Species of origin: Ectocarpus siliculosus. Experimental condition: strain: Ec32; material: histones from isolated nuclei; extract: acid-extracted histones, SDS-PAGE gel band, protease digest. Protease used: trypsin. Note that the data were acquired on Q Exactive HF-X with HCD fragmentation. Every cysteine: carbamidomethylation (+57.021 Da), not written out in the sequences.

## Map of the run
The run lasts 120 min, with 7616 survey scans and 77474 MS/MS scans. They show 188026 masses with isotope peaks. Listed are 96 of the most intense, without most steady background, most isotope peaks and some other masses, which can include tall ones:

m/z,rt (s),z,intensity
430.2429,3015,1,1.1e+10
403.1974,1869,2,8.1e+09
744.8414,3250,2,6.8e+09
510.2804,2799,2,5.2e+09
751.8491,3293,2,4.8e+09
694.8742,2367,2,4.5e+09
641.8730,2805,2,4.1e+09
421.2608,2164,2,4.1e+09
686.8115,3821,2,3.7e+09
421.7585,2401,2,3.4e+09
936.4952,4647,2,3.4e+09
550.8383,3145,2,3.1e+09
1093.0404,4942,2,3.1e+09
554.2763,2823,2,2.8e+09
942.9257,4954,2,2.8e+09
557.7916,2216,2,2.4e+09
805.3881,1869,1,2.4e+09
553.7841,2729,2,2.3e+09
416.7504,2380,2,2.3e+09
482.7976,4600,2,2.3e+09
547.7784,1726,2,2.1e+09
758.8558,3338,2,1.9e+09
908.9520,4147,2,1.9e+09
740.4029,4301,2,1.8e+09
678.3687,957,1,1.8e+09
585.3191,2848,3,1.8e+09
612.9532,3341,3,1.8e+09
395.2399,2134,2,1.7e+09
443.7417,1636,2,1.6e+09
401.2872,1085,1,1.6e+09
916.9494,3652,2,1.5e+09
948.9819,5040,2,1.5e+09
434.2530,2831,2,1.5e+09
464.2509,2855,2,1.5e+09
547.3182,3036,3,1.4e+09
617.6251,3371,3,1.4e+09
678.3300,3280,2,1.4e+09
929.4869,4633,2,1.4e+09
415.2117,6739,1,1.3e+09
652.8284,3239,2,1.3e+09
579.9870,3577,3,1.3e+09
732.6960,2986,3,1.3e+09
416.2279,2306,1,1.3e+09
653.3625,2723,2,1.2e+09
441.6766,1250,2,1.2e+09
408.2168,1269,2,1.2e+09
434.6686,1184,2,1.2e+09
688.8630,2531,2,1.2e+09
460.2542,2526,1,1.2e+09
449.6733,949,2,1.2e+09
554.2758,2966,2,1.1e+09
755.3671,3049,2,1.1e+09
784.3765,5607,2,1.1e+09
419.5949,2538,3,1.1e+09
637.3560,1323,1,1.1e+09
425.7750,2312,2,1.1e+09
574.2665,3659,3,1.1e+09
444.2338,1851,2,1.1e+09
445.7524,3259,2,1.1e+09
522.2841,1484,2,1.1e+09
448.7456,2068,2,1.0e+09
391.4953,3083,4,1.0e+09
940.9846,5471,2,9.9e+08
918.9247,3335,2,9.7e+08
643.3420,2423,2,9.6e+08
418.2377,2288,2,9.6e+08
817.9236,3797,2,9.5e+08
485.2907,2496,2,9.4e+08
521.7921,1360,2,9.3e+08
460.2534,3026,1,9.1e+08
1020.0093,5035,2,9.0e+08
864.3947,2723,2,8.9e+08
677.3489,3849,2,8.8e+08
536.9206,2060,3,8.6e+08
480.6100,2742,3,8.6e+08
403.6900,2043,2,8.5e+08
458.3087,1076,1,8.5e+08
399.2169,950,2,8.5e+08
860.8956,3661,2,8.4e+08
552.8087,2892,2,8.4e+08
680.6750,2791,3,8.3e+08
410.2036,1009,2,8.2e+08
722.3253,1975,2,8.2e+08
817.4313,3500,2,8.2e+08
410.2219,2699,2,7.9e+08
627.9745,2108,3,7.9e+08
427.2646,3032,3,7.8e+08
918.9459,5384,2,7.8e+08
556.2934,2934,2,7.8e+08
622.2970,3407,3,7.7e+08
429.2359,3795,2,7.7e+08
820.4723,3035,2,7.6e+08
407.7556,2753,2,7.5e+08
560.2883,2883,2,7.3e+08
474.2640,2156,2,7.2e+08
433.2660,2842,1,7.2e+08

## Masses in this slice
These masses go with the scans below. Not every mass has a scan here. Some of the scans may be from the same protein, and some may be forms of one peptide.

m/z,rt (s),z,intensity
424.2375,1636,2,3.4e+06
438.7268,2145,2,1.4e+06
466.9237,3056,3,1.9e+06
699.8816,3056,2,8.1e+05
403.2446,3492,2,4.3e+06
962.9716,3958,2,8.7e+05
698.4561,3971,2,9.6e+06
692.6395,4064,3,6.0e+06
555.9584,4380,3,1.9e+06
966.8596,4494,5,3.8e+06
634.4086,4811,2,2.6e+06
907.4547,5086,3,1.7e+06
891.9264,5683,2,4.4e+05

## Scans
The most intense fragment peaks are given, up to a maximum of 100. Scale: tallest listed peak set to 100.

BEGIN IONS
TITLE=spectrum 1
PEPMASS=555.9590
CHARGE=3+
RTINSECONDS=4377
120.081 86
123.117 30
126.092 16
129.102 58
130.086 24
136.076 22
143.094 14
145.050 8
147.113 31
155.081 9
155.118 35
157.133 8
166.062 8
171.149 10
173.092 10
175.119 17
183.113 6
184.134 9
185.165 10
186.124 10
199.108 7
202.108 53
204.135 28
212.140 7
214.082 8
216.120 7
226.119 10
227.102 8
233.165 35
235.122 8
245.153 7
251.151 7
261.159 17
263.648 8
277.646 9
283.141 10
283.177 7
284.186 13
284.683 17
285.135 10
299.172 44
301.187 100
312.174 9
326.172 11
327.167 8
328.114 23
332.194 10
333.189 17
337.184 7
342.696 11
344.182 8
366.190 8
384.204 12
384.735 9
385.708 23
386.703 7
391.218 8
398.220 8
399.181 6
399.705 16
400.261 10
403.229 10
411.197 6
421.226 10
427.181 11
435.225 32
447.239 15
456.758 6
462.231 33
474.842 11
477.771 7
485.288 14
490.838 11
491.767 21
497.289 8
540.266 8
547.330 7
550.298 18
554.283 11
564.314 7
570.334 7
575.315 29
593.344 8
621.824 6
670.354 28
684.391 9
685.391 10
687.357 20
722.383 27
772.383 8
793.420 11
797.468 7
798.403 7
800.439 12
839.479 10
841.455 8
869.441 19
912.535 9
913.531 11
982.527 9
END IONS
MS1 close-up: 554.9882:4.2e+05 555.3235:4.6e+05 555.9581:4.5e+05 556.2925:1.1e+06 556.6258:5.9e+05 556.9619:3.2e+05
Best match: unknown

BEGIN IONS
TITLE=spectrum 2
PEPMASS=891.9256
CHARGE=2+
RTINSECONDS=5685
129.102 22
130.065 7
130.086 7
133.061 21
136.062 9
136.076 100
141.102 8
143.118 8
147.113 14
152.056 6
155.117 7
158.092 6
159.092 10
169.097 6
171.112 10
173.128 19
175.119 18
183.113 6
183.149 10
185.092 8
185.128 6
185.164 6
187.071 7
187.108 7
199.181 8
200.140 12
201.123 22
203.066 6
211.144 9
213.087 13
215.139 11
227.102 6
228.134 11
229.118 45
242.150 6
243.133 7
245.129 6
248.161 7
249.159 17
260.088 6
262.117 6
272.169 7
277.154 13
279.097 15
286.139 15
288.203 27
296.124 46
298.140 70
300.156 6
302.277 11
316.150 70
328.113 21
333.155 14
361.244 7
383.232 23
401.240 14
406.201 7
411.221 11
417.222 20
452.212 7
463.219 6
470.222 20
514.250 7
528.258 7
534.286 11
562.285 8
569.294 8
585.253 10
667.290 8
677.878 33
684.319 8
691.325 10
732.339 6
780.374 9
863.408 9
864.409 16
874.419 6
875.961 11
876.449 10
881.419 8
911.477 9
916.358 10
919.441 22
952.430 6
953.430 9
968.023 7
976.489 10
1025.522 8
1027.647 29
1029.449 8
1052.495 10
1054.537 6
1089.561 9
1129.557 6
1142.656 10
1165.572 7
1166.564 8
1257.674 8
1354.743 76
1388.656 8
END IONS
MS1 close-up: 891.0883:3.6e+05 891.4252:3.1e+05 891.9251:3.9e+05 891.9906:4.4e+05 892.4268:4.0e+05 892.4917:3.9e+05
Best match: YLEGVELDPLGSDVYN
Probability correct: 99%
Protein: Uncharacterized protein (Esi_0019_0008, D8LH43)
Assignments: {"y1": 133.061, "immonium Y": 136.076, "a2": 249.159, "int. GSD": 260.088, "b2": 277.154, "y2-NH3": 279.097, "int. EGV": 286.139, "y2": 296.124, "int. LEG": 300.156, "b3": 406.201, "b4": 463.219, "int. PLGSD": 470.222, "b5": 562.285, "int. PLGSDV": 569.294, "b6": 691.325, "y8": 864.409, "b8": 919.441, "b13": 1388.656}

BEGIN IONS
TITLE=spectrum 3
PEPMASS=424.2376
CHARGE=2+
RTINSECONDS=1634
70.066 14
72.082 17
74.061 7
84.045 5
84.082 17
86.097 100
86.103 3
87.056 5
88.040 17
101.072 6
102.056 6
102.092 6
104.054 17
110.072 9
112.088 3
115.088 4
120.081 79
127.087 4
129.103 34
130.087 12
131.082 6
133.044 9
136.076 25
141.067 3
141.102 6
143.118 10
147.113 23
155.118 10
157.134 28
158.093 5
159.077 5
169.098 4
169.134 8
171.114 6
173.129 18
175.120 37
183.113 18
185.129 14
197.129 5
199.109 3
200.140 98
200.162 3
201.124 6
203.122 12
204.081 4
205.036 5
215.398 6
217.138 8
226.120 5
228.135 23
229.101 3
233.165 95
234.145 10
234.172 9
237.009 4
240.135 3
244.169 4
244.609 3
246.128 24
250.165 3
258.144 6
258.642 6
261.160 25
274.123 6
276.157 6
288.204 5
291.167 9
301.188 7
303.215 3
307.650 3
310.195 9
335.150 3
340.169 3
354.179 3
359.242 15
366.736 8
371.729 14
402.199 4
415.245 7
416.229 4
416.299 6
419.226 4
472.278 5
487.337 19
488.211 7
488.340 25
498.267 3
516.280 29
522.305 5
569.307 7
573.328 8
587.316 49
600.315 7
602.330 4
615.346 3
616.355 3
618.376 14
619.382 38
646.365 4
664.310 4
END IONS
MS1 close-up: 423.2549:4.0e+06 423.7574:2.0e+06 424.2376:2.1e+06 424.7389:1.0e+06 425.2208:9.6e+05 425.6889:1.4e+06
Best match: FIAPQGSK
Probability correct: 99%
Protein: Oxidoreductase, short chain dehydrogenase (Esi_0037_0089, D8LLN6)
Assignments: {"immonium P": 70.066, "immonium Q-NH3": 84.045, "immonium K-NH3": 84.082, "immonium L/I": 86.097, "immonium Q": 101.072, "immonium F": 120.081, "y1-H2O": 129.103, "y1-NH3": 130.087, "y1": 147.113, "a2": 233.165, "y2": 234.145, "y5++": 258.642, "b2": 261.160, "y3": 291.167, "int. APQG": 354.179, "y4-NH3": 402.199, "y4": 419.226, "y5-H2O": 498.267, "y5": 516.280, "y6-H2O": 569.307, "y6": 587.316}

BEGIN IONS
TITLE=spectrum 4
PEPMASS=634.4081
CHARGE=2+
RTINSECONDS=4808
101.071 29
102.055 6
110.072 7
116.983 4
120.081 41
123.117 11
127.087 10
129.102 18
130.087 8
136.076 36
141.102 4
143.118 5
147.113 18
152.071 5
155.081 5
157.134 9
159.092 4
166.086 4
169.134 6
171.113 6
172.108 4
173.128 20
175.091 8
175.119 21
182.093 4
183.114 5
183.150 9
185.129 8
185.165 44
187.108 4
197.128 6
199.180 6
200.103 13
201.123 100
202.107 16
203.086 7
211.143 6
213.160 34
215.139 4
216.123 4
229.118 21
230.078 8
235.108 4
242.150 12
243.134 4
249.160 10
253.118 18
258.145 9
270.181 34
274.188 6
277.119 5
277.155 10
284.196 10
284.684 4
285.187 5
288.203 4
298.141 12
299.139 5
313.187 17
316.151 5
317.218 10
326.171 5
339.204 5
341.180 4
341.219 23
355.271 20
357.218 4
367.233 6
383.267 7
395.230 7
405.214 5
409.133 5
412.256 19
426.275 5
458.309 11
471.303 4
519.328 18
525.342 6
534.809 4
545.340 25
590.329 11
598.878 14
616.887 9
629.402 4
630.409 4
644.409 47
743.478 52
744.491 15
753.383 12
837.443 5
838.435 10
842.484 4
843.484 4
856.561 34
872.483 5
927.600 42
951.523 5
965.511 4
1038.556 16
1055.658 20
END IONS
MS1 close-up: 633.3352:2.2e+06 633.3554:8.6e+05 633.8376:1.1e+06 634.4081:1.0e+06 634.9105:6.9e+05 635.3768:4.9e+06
Best match: VLQALVVSGLLR
Probability correct: 99%
Protein: Oxidoreductase, short chain dehydrogenase (Esi_0037_0089, D8LLN6)
Assignments: {"immonium Q": 101.071, "y1": 175.119, "a2": 185.165, "b2": 213.160, "int. SGL": 258.145, "int. ALV": 284.196, "y2": 288.203, "int. LQA": 313.187, "b3": 341.219, "int. ALVV": 383.267, "b4-NH3": 395.230, "b4": 412.256, "y4": 458.309, "y10-H2O++": 519.328, "b5": 525.342, "y5": 545.340, "y6": 644.409, "y7": 743.478, "y8": 856.561, "y9": 927.600, "y10": 1055.658}

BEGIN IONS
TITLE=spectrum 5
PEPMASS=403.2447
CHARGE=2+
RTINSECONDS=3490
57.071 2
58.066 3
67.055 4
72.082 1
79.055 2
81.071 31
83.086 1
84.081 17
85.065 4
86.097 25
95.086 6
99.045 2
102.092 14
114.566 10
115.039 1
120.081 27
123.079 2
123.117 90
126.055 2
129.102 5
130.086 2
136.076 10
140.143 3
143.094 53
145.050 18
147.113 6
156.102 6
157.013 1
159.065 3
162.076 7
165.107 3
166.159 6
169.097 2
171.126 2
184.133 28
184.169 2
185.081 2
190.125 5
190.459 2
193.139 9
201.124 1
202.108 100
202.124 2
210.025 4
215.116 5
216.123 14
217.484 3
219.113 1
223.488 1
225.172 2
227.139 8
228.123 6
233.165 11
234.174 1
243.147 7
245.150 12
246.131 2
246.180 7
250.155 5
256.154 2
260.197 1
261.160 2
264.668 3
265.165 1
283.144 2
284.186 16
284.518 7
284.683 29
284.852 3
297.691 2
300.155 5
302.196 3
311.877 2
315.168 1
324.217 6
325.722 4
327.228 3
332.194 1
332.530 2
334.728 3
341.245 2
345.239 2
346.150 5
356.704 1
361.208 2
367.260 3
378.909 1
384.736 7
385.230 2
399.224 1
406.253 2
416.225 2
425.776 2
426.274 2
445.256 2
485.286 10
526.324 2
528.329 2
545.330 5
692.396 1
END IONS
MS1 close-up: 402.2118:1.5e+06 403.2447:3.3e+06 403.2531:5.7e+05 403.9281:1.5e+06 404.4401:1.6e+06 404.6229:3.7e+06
Best match: LFALDVK
Probability correct: 90%
Protein: Oxidoreductase, short chain dehydrogenase (Esi_0037_0089, D8LLN6)
Assignments: {"immonium V": 72.082, "immonium K-NH3": 84.081, "immonium L/I": 86.097, "immonium F": 120.081, "y1-H2O": 129.102, "y1-NH3": 130.086, "y1": 147.113, "a2": 233.165, "b2-H2O": 243.147, "y2": 246.180, "b2": 261.160, "b3": 332.194, "y3": 361.208, "y5": 545.330, "y6": 692.396}

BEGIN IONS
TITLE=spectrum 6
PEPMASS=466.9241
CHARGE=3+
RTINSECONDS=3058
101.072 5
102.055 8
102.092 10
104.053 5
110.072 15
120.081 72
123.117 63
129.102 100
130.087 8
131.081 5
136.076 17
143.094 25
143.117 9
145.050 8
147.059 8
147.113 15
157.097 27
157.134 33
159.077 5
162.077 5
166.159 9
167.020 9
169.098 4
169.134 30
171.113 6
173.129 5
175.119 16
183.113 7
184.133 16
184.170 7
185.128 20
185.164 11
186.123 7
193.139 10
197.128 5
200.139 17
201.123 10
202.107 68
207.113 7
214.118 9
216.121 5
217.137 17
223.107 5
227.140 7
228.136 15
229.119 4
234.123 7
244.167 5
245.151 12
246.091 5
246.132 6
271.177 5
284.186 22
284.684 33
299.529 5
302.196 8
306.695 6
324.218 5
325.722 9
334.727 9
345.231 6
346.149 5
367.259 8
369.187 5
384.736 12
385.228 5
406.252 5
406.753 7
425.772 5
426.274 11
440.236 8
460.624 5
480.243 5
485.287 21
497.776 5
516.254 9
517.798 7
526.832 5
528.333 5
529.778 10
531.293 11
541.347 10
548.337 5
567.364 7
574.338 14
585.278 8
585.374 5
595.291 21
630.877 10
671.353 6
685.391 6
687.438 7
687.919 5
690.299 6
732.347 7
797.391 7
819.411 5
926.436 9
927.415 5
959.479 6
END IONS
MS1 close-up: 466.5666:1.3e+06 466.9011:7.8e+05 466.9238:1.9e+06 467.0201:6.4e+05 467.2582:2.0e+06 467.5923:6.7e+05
Best match: GVAIVNIHPGFM(ox)K
Probability correct: 99%
Protein: Oxidoreductase, short chain dehydrogenase (Esi_0037_0089, D8LLN6)
Assignments: {"immonium M": 104.053, "immonium H": 110.072, "immonium F": 120.081, "a2": 129.102, "y1-NH3": 130.087, "y1": 147.113, "b2": 157.097, "a3": 200.139, "b3": 228.136, "y8++": 480.243, "y9-CH4SO++": 497.776, "y9++": 529.778, "y5-CH4SO": 531.293, "y5": 595.291, "y6": 732.347, "y8": 959.479}

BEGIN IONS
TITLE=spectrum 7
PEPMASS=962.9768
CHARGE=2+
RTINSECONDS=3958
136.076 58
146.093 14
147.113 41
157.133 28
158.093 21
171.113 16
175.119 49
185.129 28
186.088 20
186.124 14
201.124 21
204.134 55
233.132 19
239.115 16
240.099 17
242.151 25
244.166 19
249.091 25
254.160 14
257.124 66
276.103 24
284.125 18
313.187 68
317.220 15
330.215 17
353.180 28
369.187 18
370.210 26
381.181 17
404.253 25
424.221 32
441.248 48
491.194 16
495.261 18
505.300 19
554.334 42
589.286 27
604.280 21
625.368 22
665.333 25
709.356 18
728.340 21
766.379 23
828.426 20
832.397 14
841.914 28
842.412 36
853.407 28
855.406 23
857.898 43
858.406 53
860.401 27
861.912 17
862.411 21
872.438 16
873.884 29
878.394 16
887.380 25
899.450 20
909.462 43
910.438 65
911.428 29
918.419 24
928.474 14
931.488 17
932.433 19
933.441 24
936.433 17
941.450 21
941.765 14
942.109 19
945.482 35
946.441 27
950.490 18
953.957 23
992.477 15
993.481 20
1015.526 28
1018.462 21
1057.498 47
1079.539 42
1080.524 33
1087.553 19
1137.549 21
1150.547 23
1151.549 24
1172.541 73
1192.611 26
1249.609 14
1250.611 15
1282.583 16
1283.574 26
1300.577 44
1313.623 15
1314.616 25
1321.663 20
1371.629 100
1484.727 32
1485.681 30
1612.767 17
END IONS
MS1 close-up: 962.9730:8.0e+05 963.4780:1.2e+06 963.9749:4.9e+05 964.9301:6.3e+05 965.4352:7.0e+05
Best match: ALQQLAQDFGSTCTSIGK
Probability correct: 99%
Protein: Uncharacterized protein (Esi_0019_0008, D8LH43)
Assignments: {"y1": 147.113, "a2": 157.133, "b2": 185.129, "y2-H2O": 186.124, "y2": 204.134, "b3": 313.187, "y3": 317.220, "int. LQQ": 370.210, "y4": 404.253, "b4-NH3": 424.221, "b4": 441.248, "y5": 505.300, "b5": 554.334, "b6": 625.368, "y6": 665.333, "y7": 766.379, "y8": 853.407, "y16-H2O++": 861.912, "y16-NH3++": 862.411, "y9": 910.438, "b9": 1015.526, "y10": 1057.498, "y11": 1172.541, "y12-H2O": 1282.583, "y12-NH3": 1283.574, "y12": 1300.577, "y13": 1371.629, "y14": 1484.727, "y15": 1612.767}

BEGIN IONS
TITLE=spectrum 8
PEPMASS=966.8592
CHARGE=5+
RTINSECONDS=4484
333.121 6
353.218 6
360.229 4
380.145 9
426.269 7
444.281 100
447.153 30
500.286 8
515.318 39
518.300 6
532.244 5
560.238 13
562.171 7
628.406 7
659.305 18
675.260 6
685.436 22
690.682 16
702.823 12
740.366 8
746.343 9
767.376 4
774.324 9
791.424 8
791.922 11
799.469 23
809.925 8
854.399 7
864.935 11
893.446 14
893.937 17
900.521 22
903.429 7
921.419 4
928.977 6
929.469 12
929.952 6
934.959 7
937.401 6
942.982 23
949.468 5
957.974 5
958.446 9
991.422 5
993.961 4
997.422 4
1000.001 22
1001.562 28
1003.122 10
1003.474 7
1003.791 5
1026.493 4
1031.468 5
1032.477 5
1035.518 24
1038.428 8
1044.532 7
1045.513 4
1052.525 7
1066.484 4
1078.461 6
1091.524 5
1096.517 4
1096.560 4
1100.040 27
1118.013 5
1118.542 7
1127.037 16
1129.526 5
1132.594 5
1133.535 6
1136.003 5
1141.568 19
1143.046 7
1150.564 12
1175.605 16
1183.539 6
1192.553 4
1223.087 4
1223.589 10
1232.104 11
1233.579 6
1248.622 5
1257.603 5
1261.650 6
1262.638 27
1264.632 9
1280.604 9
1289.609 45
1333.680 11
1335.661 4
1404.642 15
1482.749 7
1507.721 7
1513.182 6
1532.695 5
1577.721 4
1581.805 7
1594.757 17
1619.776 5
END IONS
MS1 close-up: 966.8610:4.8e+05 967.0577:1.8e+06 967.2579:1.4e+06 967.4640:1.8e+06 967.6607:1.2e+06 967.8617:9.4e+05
Best match: unknown

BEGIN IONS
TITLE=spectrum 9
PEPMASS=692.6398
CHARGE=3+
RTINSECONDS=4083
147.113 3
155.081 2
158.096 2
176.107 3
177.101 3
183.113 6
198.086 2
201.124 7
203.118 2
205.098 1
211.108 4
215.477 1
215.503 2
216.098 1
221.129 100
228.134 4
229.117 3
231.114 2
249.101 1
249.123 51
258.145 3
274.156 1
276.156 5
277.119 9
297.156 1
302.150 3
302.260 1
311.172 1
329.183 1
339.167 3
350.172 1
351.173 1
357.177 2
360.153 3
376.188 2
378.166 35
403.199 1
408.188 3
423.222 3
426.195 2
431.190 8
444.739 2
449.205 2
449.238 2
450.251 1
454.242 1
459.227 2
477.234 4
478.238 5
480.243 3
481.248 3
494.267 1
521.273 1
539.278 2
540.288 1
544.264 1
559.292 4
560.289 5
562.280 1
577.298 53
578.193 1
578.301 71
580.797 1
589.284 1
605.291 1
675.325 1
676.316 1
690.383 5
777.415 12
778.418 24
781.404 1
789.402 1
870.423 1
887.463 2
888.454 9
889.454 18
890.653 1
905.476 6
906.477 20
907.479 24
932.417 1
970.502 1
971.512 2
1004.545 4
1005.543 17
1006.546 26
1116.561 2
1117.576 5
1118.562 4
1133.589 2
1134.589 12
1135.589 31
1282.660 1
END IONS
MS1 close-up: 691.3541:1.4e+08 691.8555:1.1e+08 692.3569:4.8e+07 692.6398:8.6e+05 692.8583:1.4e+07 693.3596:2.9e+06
Best match: no reliable match
A peptide near this m/z would explain some peaks: TFEVQSLPGFEK/2 at m/z 691.35, with y1 147.113, b2 249.123, y2 276.156, b3 378.166, y3 423.222, b4 477.234, y4 480.243, y5 577.298, b5 605.291, y6 690.383, y7 777.415, y8 905.476, y9 1004.545, y10 1133.589

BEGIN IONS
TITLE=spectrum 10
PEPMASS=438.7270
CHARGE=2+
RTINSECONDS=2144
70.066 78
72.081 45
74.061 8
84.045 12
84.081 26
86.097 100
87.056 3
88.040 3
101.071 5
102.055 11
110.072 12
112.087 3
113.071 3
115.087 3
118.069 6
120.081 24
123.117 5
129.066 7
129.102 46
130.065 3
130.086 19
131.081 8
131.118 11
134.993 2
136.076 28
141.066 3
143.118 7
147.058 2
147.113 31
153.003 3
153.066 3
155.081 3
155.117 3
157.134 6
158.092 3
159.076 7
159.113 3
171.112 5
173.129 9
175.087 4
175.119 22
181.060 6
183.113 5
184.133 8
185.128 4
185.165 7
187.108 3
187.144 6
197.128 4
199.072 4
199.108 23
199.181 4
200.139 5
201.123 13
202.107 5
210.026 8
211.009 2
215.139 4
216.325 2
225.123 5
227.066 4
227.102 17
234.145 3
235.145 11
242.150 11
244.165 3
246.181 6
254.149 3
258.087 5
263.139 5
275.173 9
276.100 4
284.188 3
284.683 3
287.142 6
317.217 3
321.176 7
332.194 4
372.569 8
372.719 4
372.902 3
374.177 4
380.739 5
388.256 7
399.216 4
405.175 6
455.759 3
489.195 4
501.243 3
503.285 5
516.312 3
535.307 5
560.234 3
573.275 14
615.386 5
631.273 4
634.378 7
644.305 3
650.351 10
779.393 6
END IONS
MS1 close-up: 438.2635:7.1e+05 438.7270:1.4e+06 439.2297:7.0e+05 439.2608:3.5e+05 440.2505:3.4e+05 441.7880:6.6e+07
Best match: PEFDAAVK
Probability correct: 99%
Protein: Oxidoreductase, short chain dehydrogenase (Esi_0037_0089, D8LLN6)
Assignments: {"immonium P": 70.066, "immonium V": 72.081, "immonium E-H2O": 84.045, "immonium K-NH3": 84.081, "immonium D": 88.040, "immonium E": 102.055, "immonium F": 120.081, "y1-H2O": 129.102, "y1-NH3": 130.086, "y1": 147.113, "a2": 199.108, "b2": 227.102, "int. AAV": 242.150, "y2": 246.181, "y3": 317.217, "y4": 388.256, "int. FDAA": 405.175, "b4": 489.195, "y5": 503.285, "b5": 560.234, "b6": 631.273, "y6": 650.351, "y7": 779.393}

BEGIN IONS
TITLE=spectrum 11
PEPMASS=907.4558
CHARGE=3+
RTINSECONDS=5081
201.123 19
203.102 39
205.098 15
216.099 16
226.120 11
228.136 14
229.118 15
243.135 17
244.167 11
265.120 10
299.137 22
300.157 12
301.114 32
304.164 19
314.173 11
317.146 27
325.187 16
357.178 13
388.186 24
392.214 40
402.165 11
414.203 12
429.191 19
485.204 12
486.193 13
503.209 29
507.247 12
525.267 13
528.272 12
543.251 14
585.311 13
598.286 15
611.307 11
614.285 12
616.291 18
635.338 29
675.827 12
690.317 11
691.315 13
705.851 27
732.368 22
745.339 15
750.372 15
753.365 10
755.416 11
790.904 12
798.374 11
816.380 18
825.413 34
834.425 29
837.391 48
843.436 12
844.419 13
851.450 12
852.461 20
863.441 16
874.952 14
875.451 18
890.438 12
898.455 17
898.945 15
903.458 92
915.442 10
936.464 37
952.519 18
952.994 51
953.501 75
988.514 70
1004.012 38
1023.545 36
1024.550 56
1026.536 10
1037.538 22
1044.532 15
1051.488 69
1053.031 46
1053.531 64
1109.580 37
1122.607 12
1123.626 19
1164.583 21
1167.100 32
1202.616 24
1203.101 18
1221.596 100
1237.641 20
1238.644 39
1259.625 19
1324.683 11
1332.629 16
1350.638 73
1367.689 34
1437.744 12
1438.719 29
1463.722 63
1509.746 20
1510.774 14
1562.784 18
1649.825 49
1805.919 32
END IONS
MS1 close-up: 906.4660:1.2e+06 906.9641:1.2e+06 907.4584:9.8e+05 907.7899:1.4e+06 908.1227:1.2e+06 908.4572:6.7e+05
Best match: TTNADLEAVGVSVLEGIDVSDKDSGTK
Probability correct: 99%
Protein: Oxidoreductase, short chain dehydrogenase (Esi_0037_0089, D8LLN6)
Assignments: {"int. DL-CO": 201.123, "b2": 203.102, "int. TN": 216.099, "int. AVG": 228.136, "int. DL": 229.118, "int. LE": 243.135, "b3-H2O": 299.137, "int. ADL": 300.157, "int. NAD": 301.114, "int. LEA": 314.173, "b3": 317.146, "int. EAVG": 357.178, "b4": 388.186, "y4": 392.214, "int. TNAD": 402.165, "b5-H2O": 485.204, "b5": 503.209, "y5": 507.247, "b6-H2O": 598.286, "y12++": 611.307, "b6": 616.291, "y6": 635.338, "y13++": 675.827, "y14++": 732.368, "b7": 745.339, "y7": 750.372, "b8-H2O": 798.374, "b8": 816.380, "y16++": 825.413, "y8": 837.391, "y17++": 874.952, "y17++ M+1": 875.451, "y18++": 903.458, "b9": 915.442, "y9": 936.464, "y19++": 952.994, "y19++ M+1": 953.501, "y20++": 988.514, "y21-NH3++": 1044.532, "y10": 1051.488, "y21++": 1053.031, "b11-H2O": 1053.531, "y22++": 1109.580, "y11": 1164.583, "y23++": 1167.100, "y24++": 1202.616, "y12": 1221.596, "y25++": 1259.625, "y13-H2O": 1332.629, "y13": 1350.638, "y14": 1463.722, "y15": 1562.784, "y16": 1649.825, "y18": 1805.919}

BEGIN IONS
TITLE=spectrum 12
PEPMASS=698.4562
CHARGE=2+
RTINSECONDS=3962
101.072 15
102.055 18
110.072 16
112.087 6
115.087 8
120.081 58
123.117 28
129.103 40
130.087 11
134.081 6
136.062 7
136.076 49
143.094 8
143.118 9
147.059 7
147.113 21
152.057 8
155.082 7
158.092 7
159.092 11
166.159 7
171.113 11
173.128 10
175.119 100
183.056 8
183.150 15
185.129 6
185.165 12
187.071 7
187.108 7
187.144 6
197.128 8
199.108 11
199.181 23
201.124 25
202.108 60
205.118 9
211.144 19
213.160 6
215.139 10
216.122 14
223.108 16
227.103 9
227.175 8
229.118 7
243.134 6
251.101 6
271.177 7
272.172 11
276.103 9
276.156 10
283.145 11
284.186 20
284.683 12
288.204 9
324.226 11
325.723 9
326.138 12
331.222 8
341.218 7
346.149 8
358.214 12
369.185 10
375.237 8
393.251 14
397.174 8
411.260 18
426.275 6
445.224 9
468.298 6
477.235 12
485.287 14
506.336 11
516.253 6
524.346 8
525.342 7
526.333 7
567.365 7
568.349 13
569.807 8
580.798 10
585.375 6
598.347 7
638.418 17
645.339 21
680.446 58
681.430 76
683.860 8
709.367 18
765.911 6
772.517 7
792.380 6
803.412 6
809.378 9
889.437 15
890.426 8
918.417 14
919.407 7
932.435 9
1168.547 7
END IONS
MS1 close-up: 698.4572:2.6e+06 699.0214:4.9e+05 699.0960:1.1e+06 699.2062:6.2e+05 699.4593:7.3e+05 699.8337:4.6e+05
Best match: unassigned

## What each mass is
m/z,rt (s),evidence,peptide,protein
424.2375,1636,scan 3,FIAPQGSK,"Oxidoreductase, short chain dehydrogenase (D8LLN6)"
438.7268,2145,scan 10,PEFDAAVK,"Oxidoreductase, short chain dehydrogenase (D8LLN6)"
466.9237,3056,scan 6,GVAIVNIHPGFM(ox)K,"Oxidoreductase, short chain dehydrogenase (D8LLN6)"
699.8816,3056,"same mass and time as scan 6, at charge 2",GVAIVNIHPGFM(ox)K,"Oxidoreductase, short chain dehydrogenase (D8LLN6)"
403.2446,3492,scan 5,LFALDVK,"Oxidoreductase, short chain dehydrogenase (D8LLN6)"
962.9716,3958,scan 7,ALQQLAQDFGSTCTSIGK,Uncharacterized protein (D8LH43)
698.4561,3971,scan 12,unknown,-
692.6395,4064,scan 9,unknown,-
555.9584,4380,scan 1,unknown,-
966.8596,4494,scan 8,unknown,-
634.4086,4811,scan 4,VLQALVVSGLLR,"Oxidoreductase, short chain dehydrogenase (D8LLN6)"
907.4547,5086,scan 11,TTNADLEAVGVSVLEGIDVSDKDSGTK,"Oxidoreductase, short chain dehydrogenase (D8LLN6)"
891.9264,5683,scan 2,YLEGVELDPLGSDVYN,Uncharacterized protein (D8LH43)

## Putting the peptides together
- Scans 2 and 7: 2 peptides of Uncharacterized protein (Esi_0019_0008, D8LH43). These scans cover residues 193-210 and 235-250 of its 250 residues.
- Scans 3, 4, 5, 6, 10 and 11: 6 peptides of Oxidoreductase, short chain dehydrogenase (Esi_0037_0089, D8LLN6). These scans cover residues 117-143, 176-183, 195-206, 248-254, 257-269 and 310-317 of its 340 residues.